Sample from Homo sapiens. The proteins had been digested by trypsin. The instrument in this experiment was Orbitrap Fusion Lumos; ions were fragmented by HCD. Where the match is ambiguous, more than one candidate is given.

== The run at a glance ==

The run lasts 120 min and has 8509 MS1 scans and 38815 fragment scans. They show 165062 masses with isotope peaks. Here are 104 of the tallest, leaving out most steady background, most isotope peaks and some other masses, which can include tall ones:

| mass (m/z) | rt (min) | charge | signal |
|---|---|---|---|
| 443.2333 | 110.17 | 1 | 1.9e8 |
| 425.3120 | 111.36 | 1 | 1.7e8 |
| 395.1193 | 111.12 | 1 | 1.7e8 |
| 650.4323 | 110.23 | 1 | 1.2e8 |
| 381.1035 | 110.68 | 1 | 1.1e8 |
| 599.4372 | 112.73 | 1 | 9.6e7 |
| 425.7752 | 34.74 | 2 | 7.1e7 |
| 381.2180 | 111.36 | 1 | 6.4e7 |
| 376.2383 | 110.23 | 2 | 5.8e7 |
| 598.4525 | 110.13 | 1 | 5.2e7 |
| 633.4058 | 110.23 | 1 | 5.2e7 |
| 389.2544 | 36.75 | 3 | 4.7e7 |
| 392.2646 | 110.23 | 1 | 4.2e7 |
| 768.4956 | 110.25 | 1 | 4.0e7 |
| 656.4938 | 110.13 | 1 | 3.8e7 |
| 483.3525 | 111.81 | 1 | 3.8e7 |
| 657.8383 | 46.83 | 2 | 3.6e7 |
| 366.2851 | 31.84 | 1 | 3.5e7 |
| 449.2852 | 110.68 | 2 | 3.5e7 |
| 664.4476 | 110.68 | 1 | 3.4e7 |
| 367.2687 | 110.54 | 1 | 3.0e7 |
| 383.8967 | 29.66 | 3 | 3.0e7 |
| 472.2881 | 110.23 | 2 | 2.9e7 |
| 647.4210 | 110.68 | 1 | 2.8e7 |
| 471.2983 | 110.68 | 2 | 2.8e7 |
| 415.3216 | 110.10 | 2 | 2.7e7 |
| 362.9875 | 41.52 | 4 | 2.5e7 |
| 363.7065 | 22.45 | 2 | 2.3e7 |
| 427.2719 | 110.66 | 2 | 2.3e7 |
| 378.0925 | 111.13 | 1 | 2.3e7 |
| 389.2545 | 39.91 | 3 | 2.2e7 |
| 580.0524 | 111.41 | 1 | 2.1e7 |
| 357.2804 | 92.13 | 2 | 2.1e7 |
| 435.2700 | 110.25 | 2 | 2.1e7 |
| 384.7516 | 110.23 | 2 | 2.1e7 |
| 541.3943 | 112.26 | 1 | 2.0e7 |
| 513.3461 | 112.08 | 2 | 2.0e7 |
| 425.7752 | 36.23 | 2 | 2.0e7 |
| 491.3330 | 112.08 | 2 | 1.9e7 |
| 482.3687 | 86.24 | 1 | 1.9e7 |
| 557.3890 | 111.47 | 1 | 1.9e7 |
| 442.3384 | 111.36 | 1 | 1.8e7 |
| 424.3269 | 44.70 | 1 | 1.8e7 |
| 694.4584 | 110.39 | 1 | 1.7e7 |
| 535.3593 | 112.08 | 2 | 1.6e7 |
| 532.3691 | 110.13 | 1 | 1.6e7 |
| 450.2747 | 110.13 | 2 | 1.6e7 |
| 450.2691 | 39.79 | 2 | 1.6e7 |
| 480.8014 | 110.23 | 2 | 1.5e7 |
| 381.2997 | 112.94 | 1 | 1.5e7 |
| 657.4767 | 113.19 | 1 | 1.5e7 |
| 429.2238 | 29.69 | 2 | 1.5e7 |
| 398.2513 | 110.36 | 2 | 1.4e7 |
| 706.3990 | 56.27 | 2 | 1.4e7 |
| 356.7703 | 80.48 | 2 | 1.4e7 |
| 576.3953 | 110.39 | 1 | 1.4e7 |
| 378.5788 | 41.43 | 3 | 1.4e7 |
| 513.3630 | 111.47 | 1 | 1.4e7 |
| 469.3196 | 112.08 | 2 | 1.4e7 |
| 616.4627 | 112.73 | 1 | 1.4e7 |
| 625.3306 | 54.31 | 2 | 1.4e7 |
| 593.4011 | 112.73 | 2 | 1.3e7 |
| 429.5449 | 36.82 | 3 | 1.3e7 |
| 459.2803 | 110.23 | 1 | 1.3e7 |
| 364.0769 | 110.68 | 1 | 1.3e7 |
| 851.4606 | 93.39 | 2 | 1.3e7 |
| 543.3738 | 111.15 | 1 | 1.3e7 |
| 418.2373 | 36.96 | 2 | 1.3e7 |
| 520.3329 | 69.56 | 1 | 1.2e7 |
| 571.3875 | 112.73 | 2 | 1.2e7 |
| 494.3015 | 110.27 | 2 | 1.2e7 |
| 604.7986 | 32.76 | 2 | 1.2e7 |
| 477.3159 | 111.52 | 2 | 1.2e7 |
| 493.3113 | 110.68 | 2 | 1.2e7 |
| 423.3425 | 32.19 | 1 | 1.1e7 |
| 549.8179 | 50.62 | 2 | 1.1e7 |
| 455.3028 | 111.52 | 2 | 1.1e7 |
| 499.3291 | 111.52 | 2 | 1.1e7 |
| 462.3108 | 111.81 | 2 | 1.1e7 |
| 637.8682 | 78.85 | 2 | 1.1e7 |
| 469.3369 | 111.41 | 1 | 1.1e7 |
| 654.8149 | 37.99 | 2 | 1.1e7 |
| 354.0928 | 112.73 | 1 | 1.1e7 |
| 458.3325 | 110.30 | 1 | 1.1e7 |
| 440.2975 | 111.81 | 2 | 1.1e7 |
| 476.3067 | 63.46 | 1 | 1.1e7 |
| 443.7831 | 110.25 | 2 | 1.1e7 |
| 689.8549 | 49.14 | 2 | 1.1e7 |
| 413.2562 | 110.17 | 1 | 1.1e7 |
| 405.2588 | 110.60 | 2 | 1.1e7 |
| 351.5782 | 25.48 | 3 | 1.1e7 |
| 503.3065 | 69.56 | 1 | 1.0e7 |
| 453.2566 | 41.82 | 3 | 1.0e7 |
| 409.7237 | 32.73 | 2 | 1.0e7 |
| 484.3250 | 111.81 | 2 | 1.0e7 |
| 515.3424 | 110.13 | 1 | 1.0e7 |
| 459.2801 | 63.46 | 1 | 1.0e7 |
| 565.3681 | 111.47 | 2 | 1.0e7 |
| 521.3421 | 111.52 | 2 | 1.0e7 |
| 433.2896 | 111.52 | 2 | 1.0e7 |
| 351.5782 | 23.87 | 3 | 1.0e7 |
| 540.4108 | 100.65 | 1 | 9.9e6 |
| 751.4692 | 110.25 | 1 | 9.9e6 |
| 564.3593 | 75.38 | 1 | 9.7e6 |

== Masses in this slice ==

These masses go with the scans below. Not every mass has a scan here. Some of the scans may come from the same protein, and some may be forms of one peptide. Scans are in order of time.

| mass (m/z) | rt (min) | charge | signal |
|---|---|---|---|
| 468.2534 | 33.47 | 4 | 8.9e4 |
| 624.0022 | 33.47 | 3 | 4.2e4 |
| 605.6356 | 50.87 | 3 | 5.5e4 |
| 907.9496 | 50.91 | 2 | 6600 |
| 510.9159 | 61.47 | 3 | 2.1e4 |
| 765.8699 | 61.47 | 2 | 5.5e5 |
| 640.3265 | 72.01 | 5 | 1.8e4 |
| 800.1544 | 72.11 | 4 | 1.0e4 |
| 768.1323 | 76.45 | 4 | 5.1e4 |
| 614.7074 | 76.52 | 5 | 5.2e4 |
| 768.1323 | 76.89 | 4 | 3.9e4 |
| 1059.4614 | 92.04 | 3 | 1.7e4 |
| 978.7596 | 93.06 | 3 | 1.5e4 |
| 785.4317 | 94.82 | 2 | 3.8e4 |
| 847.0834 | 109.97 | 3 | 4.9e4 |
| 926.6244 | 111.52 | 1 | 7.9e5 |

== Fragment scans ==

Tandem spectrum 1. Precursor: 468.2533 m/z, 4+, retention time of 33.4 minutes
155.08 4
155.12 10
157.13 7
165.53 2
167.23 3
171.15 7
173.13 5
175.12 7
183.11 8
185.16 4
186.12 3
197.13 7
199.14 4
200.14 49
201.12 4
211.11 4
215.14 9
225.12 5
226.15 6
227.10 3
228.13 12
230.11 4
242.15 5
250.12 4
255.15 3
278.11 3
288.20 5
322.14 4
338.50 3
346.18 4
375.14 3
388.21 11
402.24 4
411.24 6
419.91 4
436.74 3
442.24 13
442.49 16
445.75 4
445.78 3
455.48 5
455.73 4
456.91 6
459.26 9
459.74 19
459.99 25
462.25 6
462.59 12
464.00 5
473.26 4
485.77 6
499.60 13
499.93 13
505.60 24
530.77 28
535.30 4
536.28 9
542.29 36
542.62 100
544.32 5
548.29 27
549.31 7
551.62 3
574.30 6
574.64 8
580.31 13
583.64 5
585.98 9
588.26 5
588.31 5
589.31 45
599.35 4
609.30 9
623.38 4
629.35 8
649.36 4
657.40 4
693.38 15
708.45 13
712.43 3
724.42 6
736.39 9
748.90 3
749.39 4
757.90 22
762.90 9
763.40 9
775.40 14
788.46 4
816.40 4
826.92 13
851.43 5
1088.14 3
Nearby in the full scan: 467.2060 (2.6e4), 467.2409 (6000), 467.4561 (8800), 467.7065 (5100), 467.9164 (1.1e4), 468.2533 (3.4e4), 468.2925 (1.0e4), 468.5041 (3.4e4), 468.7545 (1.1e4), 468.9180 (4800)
Suggested sequence: NLQEQTRPKPEFNIR
Reliability: 99%
Fragment assignments: 175.12 y1 | 288.20 y2 | 402.24 y3 | 549.31 y4 | 775.40 y6 | 388.21 y6^2 | 629.35 y10^2 | 419.91 y10^3 | 693.38 y11^2 | 462.59 y11^3 | 757.90 y12^2 | 505.60 y12^3 | 585.98 y14^3 | 228.13 b2 | 548.29 b9^2 | 748.90 y12-H2O^2 | 749.39 y12-NH3^2 | 211.11 b2-NH3 | 588.31 b10-NH3^2 | 200.14 a2 | 464.00 prec-NH3^4

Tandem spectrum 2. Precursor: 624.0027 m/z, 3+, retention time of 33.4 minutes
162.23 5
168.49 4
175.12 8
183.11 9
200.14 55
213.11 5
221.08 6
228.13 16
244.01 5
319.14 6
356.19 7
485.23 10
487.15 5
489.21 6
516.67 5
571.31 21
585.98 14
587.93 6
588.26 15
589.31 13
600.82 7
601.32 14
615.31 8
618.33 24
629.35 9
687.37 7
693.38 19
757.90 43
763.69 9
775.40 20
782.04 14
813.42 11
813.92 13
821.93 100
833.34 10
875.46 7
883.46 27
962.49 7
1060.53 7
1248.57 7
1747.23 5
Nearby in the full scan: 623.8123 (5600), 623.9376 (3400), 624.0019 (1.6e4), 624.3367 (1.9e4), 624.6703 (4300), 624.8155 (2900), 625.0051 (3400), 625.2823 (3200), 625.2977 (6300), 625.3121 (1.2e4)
Same neutral mass as scan 1, in a different charge state and at about the same time. Recurring here: that scan's b2, y1, y6, y10^2, y11^2, y12^2 and y14^3.
Suggested sequence: NLQEQTRPKPEFNIR
Reliability: 90%
Fragment assignments: 175.12 y1 | 775.40 y6 | 629.35 y10^2 | 693.38 y11^2 | 757.90 y12^2 | 821.93 y13^2 | 585.98 y14^3 | 228.13 b2 | 356.19 b3 | 485.23 b4 | 813.42 y13-NH3^2 | 200.14 a2 | 618.33 prec-NH3^3 | 813.92 y13-NH3^2 isotope

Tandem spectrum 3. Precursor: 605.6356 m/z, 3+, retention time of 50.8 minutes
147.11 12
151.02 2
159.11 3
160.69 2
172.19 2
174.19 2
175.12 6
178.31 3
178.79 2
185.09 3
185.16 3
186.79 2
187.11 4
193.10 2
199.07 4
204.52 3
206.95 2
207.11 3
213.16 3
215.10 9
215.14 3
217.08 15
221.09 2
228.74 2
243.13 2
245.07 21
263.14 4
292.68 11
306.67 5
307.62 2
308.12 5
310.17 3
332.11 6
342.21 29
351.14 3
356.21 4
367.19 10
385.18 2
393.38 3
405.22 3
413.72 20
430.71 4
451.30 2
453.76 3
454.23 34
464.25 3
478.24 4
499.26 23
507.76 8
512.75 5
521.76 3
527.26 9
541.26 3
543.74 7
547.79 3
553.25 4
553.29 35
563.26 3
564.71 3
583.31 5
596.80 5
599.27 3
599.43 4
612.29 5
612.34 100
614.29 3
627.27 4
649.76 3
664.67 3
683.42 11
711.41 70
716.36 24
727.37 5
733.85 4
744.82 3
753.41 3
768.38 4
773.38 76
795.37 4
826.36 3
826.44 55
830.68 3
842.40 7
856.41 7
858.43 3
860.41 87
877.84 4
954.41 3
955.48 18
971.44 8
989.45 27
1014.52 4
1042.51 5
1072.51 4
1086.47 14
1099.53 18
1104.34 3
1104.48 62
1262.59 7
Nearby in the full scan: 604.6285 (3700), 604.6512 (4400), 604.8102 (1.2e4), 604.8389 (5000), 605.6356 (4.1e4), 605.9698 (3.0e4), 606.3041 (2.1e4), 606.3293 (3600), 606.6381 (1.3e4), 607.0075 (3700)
Suggested sequence: AGRVDLVDESGYVSGYK
Reliability: 99%
Fragment assignments: 147.11 y1 | 310.17 y2 | 367.19 y3 | 454.23 y4 | 553.29 y5 | 716.36 y6 | 773.38 y7 | 860.41 y8 | 430.71 y8^2 | 989.45 y9 | 1104.48 y10 | 499.26 b5 | 612.34 b6 | 306.67 b6^2 | 711.41 b7 | 356.21 b7^2 | 826.44 b8 | 413.72 b8^2 | 955.48 b9 | 478.24 b9^2 | 1042.51 b10 | 521.76 b10^2 | 1099.53 b11 | 1262.59 b12 | 842.40 y8-H2O | 971.44 y9-H2O | 1086.47 y10-H2O | 543.74 y10-H2O^2 | 512.75 b10-H2O^2 | 541.26 b11-H2O^2 | 683.42 a7 | 1014.52 a10 | 159.11 internal VS-CO | 185.16 internal LV-CO | 187.11 internal VS | 193.10 internal GY-CO | 199.07 internal ES-H2O | 213.16 internal LV | 215.10 internal VD | 217.08 internal ES | 221.09 internal GY | 245.07 internal DE | 263.14 internal YV | 308.12 internal SGY | 332.11 internal DES

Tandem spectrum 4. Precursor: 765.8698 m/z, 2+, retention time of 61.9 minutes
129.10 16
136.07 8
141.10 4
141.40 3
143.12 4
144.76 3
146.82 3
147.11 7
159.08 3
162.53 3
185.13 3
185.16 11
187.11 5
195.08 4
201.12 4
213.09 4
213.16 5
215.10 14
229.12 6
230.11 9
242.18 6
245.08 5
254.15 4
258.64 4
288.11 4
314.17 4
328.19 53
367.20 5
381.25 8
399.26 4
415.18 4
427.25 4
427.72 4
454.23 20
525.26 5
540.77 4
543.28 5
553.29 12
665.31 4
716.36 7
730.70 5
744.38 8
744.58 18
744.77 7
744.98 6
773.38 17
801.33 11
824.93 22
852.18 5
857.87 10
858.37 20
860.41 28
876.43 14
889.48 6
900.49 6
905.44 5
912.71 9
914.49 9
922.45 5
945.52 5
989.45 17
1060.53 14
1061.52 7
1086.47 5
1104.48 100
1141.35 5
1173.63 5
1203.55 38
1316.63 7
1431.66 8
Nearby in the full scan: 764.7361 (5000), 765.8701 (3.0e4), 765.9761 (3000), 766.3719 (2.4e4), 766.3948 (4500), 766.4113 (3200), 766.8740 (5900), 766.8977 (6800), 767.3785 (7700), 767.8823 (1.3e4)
Against scan 3, the neutral mass is about 284.16 Da lighter. Recurring here: scan 3's y3, y4, y5, y6, y7, y8, y9 and y10. Moved by the same mass: that scan's b5 to 215.10 (b2 here), b6 to 328.19 (b3 here), b7 to 427.25 (b4 here).
Suggested sequence: VDLVDESGYVSGYK
Reliability: 99%
Fragment assignments: 147.11 y1 | 367.20 y3 | 454.23 y4 | 553.29 y5 | 716.36 y6 | 773.38 y7 | 860.41 y8 | 989.45 y9 | 1104.48 y10 | 1203.55 y11 | 1316.63 y12 | 1431.66 y13 | 215.10 b2 | 328.19 b3 | 427.25 b4 | 129.10 y1-H2O | 1086.47 y10-H2O | 187.11 a2 | 399.26 a4 | 185.16 internal LV-CO | 201.12 internal DL-CO | 213.16 internal LV | 229.12 internal DL | 245.08 internal DE | 136.07 imm Y

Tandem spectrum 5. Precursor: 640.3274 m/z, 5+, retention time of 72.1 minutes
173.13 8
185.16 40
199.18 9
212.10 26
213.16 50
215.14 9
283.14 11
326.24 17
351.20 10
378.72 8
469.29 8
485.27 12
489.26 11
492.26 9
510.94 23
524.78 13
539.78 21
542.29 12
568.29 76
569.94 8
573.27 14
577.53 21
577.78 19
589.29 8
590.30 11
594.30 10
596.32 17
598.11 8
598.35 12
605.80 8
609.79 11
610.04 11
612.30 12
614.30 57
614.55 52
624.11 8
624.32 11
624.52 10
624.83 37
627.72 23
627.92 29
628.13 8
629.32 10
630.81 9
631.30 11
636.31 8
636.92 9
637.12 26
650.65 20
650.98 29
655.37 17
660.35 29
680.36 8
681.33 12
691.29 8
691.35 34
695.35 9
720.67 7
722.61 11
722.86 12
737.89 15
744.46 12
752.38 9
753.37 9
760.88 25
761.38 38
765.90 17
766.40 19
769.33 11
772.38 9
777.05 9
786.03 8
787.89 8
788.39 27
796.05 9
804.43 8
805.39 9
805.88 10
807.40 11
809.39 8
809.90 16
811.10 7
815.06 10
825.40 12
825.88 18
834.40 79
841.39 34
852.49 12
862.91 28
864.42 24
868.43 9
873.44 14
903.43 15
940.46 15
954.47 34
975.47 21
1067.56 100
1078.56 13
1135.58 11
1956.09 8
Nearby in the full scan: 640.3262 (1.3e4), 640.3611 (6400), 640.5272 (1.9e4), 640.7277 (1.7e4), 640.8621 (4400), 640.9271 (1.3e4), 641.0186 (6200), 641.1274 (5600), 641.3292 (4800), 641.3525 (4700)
Suggested sequence: KVADALTNAVAHVDDM(+15.99)PNALSALSD(+57.02)LHAHK
Reliability: 30%
Alternatives: something unlisted (confidence 70%)
Fragment assignments: 492.26 y4 | 864.42 y7 | 489.26 y8^2 | 524.78 y9^2 | 1135.58 y10 | 568.29 y10^2 | 624.83 y11^2 | 660.35 y12^2 | 765.90 y14^2 | 510.94 y14^3 | 485.27 b5 | 598.35 b6 | 596.32 b12^2 | 760.88 b15^2 | 834.40 b16^2 | 975.47 b19^2 | 650.65 b19^3 | 752.38 b15-NH3^2 | 825.40 b16-H2O^2 | 825.88 b16-NH3^2 | 636.92 prec-NH3^5 | 283.14 internal PNA | 637.12 prec-NH3^5 isotope | 650.98 b19^3 isotope | 761.38 b15^2 isotope | 766.40 y14^2 isotope

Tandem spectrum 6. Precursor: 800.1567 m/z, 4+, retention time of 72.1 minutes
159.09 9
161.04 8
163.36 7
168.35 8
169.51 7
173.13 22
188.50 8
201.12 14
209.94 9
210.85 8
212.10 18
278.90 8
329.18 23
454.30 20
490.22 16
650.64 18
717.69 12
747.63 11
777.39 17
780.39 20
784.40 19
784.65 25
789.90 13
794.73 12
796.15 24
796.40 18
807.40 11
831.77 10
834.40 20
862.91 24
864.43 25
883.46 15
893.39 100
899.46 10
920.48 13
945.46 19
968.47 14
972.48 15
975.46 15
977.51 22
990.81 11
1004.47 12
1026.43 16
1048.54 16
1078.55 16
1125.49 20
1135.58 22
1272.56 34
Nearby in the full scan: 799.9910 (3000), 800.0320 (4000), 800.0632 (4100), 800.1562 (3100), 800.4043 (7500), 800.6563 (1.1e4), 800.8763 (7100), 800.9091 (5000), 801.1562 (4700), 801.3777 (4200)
Suggested sequence: KVADALTNAVAHVDDM(+15.99)PNALSALSDLHAH(+57.02)K
Reliability: 15%
Alternatives: KVADALTNAVAHVDDM(+15.99)PNALSALSDLH(+57.02)AHK (confidence 15%); KVADALTNAVAHVDDM(+15.99)PNALSALSD(+57.02)LHAHK (confidence 5%); something unlisted (confidence 65%)
Fragment assignments for the leading candidate: 777.39 y6 | 864.43 y7 | 977.51 y8 | 1048.54 y9 | 1135.58 y10 | 990.81 y28^3 | 834.40 b16^2 | 975.46 b19^2 | 650.64 b19^3 | 329.18 internal LTN

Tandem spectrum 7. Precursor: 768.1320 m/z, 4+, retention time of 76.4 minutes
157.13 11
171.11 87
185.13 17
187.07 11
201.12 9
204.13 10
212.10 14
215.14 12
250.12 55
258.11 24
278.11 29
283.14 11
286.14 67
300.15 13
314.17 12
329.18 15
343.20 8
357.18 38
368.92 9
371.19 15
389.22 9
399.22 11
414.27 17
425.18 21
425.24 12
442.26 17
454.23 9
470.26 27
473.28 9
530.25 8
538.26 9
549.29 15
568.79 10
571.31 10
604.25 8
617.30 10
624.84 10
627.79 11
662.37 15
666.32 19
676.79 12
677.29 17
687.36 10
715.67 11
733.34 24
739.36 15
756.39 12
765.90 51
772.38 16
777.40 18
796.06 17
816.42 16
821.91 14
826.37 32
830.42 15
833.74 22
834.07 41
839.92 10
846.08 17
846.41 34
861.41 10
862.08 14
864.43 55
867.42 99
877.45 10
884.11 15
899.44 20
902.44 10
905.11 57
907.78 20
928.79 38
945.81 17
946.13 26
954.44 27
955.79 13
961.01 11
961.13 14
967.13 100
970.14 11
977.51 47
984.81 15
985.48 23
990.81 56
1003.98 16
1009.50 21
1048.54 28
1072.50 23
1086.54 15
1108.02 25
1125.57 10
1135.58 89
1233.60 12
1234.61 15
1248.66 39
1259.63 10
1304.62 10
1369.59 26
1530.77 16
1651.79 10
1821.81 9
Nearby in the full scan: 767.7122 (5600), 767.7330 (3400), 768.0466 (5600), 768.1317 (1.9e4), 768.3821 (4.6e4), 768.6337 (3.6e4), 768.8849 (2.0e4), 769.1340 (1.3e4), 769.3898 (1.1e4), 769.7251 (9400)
Suggested sequence: VADALTNAVAHVDDM(+15.99)PNALSALSDLHAH(+57.02)K
Reliability: 30%
Alternatives: VADALTNAVAHVDDM(+15.99)PNALSALSDLH(+57.02)AHK (confidence 25%); VADALTNAVAHVDDM(+15.99)PNALSALSDLHAHK(+57.02) (confidence 20%); something unlisted (confidence 25%)
Fragment assignments for the leading candidate: 549.29 y4 | 662.37 y5 | 777.40 y6 | 864.43 y7 | 977.51 y8 | 1048.54 y9 | 1135.58 y10 | 1248.66 y11 | 624.84 y11^2 | 765.90 y14^2 | 954.44 y17^2 | 1003.98 y18^2 | 1072.50 y19^2 | 1108.02 y20^2 | 833.74 y23^3 | 867.42 y24^3 | 905.11 y25^3 | 928.79 y26^3 | 967.13 y27^3 | 990.81 y28^3 | 171.11 b2 | 286.14 b3 | 357.18 b4 | 470.26 b5 | 571.31 b6 | 756.39 b8 | 846.41 y7-H2O | 739.36 b8-NH3 | 1259.63 b13-H2O | 329.18 a4 | 442.26 a5 | 157.13 internal AL-CO | 185.13 internal AL | 187.07 internal AD | 201.12 internal LS | 212.10 internal PN | 215.14 internal LT | 258.11 internal ADA | 283.14 internal PNA | 300.15 internal DAL | 343.20 internal ALSA | 371.19 internal ADAL | 834.07 y23^3 isotope

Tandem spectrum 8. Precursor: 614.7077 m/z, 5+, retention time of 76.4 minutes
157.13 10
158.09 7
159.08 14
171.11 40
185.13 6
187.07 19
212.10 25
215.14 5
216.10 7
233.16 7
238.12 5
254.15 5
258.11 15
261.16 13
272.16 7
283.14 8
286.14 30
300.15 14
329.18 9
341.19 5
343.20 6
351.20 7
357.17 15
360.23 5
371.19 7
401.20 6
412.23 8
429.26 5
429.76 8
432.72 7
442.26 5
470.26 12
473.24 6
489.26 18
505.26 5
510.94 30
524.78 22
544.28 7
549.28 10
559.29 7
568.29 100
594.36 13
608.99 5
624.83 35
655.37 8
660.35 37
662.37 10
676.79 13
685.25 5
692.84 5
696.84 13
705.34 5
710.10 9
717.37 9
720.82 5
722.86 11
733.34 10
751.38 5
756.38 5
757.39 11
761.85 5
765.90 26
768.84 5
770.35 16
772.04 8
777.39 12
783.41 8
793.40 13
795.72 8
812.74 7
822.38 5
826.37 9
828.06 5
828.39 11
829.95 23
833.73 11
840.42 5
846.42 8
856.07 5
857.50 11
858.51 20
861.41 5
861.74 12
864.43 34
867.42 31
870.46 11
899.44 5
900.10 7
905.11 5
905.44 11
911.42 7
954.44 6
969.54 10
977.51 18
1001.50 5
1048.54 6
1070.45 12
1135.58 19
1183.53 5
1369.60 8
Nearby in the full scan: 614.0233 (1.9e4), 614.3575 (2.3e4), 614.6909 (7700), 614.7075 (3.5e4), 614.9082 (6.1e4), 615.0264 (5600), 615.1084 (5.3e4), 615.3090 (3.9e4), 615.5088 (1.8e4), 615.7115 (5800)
Suggested sequence: VADALTNAVAHVDDM(+15.99)PNALSALSDLHAH(+57.02)K
Reliability: 70%
Alternatives: something unlisted (confidence 30%)
Fragment assignments: 341.19 y2 | 412.23 y3 | 549.28 y4 | 662.37 y5 | 777.39 y6 | 864.43 y7 | 432.72 y7^2 | 977.51 y8 | 489.26 y8^2 | 1048.54 y9 | 524.78 y9^2 | 1135.58 y10 | 568.29 y10^2 | 624.83 y11^2 | 660.35 y12^2 | 717.37 y13^2 | 765.90 y14^2 | 510.94 y14^3 | 954.44 y17^2 | 772.04 y21^3 | 795.72 y22^3 | 833.73 y23^3 | 867.42 y24^3 | 905.11 y25^3 | 171.11 b2 | 286.14 b3 | 357.17 b4 | 470.26 b5 | 756.38 b8 | 696.84 b14^2 | 770.35 b15^2 | 911.42 b18^2 | 846.42 y7-H2O | 559.29 y10-H2O^2 | 757.39 y14-NH3^2 | 761.85 b15-NH3^2 | 329.18 a4 | 442.26 a5 | 157.13 internal AL-CO | 159.08 internal SA | 185.13 internal AL | 187.07 internal AD | 212.10 internal PN | 215.14 internal LT | 216.10 internal TN | 254.15 internal ALS-H2O | 258.11 internal ADA | 272.16 internal ALS | 283.14 internal PNA | 300.15 internal DAL | 343.20 internal ALSA | 371.19 internal ADAL | 401.20 internal DALT | 905.44 y25^3 isotope

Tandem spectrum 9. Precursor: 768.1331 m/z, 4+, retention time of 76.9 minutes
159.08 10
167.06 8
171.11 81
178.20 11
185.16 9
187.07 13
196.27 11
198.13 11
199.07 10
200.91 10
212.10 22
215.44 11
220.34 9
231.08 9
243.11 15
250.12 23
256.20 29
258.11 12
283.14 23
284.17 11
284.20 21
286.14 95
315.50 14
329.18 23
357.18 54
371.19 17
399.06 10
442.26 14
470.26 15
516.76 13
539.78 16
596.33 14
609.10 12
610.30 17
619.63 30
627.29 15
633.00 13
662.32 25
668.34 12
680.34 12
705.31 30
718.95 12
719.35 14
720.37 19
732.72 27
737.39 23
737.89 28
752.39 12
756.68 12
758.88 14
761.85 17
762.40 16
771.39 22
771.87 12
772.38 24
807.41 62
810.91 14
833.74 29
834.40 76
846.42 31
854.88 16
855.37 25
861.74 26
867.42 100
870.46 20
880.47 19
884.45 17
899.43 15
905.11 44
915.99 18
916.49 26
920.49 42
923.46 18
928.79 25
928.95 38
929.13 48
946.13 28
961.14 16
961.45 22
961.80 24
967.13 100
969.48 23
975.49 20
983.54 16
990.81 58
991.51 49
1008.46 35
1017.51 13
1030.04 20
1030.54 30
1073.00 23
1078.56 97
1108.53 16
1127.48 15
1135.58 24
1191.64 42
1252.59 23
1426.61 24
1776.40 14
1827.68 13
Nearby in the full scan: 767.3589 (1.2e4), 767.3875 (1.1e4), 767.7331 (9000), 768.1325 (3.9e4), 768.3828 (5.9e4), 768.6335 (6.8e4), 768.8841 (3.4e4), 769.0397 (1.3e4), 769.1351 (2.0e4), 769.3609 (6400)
Suggested sequence: VADALTNAVAH(+57.02)VDDM(+15.99)PNALSALSDLHAHK
Reliability: 40%
Alternatives: VADALTNAVAHVD(+57.02)DM(+15.99)PNALSALSDLHAHK (confidence 15%); VADALTNAVAHVDD(+57.02)M(+15.99)PNALSALSDLHAHK (confidence 15%); something unlisted (confidence 30%)
Fragment assignments for the leading candidate: 284.17 y2 | 720.37 y6 | 807.41 y7 | 920.49 y8 | 1078.56 y10 | 539.78 y10^2 | 1191.64 y11 | 596.33 y11^2 | 737.39 y14^2 | 810.91 y15^2 | 833.74 y23^3 | 867.42 y24^3 | 905.11 y25^3 | 928.79 y26^3 | 967.13 y27^3 | 990.81 y28^3 | 171.11 b2 | 286.14 b3 | 357.18 b4 | 470.26 b5 | 680.34 y13-NH3^2 | 329.18 a4 | 442.26 a5 | 258.11 internal ADA | 283.14 internal PNA | 371.19 internal ADAL | 737.89 y14^2 isotope | 929.13 y26^3 isotope

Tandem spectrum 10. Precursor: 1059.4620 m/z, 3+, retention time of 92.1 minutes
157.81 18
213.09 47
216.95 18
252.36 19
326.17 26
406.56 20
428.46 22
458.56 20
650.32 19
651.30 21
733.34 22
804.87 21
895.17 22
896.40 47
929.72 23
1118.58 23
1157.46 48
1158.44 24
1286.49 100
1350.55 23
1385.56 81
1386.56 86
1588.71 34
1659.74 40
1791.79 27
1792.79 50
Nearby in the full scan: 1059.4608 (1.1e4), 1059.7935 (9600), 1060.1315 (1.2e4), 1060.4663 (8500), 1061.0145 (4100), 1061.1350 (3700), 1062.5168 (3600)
Suggested sequence: no peptide assigned

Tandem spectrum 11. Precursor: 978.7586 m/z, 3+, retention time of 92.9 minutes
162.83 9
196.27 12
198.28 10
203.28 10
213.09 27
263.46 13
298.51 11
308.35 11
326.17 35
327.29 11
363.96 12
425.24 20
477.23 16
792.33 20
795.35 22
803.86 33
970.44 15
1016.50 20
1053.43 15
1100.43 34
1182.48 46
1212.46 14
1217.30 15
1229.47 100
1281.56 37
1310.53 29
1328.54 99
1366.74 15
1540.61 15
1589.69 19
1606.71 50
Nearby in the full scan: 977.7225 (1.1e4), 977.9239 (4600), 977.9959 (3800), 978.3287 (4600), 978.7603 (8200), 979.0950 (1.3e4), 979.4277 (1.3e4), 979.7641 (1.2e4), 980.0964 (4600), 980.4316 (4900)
Suggested sequence: APLATGEDDDDEVPDLVENFDEASKNE
Reliability: 90%
Fragment assignments: 477.23 y4 | 792.33 y7 | 1053.43 y9 | 1182.48 y10 | 1281.56 y11 | 1606.71 y14 | 803.86 y14^2 | 1100.43 b11 | 1229.47 b12 | 1328.54 b13 | 1540.61 b15 | 1589.69 y14-NH3 | 1310.53 b13-H2O | 213.09 internal PD | 326.17 internal EVP | 425.24 internal VPDL

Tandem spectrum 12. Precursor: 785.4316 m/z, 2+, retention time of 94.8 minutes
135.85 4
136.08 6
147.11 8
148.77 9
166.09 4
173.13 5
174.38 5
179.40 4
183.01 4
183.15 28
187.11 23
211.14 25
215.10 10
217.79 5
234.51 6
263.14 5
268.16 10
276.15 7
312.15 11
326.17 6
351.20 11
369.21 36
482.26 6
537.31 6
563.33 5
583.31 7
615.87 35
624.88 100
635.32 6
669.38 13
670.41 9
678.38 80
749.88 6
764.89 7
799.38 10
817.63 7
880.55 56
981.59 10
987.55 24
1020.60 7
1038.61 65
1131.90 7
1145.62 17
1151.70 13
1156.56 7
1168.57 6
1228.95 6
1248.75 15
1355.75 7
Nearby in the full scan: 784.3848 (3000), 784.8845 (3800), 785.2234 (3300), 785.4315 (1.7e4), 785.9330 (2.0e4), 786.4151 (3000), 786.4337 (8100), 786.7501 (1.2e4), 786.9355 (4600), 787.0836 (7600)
Suggested sequence: DVPLGTP(+15.99)LC(+57.02)IIVEK
Reliability: 70%
Alternatives: something unlisted (confidence 30%)
Fragment assignments: 147.11 y1 | 276.15 y2 | 987.55 y8 | 1145.62 y10 | 1355.75 y12 | 678.38 y12^2 | 215.10 b2 | 312.15 b3 | 482.26 b5 | 583.31 b6 | 669.38 y12-H2O^2 | 187.11 a2 | 268.16 internal PLG | 369.21 internal PLGT

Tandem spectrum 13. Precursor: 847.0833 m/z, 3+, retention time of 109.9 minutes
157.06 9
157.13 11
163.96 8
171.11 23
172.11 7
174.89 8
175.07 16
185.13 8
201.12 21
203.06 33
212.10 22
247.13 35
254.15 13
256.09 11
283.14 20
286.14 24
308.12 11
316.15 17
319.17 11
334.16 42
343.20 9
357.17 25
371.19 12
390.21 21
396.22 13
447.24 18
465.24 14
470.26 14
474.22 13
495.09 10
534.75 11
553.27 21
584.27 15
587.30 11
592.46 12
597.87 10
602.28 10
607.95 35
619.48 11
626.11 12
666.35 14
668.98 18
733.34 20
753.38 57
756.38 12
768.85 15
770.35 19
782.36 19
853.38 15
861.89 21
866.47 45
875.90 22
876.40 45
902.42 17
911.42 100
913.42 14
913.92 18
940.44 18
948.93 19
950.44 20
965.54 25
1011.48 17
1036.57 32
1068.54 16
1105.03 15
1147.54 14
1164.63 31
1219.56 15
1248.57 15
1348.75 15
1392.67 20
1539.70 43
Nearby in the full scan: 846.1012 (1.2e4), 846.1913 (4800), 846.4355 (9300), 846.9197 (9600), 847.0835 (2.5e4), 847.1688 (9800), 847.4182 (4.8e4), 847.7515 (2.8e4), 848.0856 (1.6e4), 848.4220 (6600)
Suggested sequence: VADALTNAVAHVDDM(+15.99)PNALSALSDL
Reliability: 98%
Fragment assignments: 247.13 y2 | 334.16 y3 | 447.24 y4 | 171.11 b2 | 286.14 b3 | 357.17 b4 | 470.26 b5 | 1392.67 b14 | 1539.70 b15 | 770.35 b15^2 | 875.90 b17^2 | 911.42 b18^2 | 1011.48 b20^2 | 316.15 y3-H2O | 587.30 y6-H2O | 902.42 b18-H2O^2 | 283.14 internal PNA | 343.20 internal ALSA | 371.19 internal ADAL | 396.22 internal PNAL | 876.40 b17^2 isotope

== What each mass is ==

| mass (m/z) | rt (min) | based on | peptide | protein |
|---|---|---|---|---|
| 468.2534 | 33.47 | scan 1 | NLQEQTRPKPEFNIR | HABP4 |
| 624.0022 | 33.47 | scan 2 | NLQEQTRPKPEFNIR | HABP4 |
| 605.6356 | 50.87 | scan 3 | AGRVDLVDESGYVSGYK | TPPP |
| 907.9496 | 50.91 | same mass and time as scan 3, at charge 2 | AGRVDLVDESGYVSGYK | TPPP |
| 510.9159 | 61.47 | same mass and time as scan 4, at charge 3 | VDLVDESGYVSGYK | TPPP |
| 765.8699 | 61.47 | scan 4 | VDLVDESGYVSGYK | TPPP |
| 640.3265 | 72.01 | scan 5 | KVADALTNAVAHVDDM(+15.99)PNALSALSD(+57.02)LHAHK (only a guess) | HBA1 (or a close relative), if the peptide is right |
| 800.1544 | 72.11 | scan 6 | KVADALTNAVAHVDDM(+15.99)PNALSALSDLHAH(+57.02)K (only a guess) | HBA1 (or a close relative), if the peptide is right |
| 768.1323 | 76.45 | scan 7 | VADALTNAVAHVDDM(+15.99)PNALSALSDLHAH(+57.02)K (only a guess) | HBA1 (or a close relative), if the peptide is right |
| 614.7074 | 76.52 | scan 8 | VADALTNAVAHVDDM(+15.99)PNALSALSDLHAH(+57.02)K (uncertain) | HBA1 (or a close relative), if the peptide is right |
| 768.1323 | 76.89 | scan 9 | VADALTNAVAH(+57.02)VDDM(+15.99)PNALSALSDLHAHK (only a guess) | HBA1 (or a close relative), if the peptide is right |
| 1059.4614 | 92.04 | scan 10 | no label | - |
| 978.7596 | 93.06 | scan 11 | APLATGEDDDDEVPDLVENFDEASKNE | BTF3 |
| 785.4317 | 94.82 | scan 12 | DVPLGTP(+15.99)LC(+57.02)IIVEK (uncertain) | DLAT, if the peptide is right |
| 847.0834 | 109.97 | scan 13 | VADALTNAVAHVDDM(+15.99)PNALSALSDL | HBA1 (or a close relative) |
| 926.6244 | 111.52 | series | probably a PEG-type polymer or detergent, in a series with steps of C2H4O | - |

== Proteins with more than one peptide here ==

- Scans 3 and 4: 2 peptides of Tubulin polymerization-promoting protein (TPPP, O94811). These scans cover residues 190-206 of its 219 residues.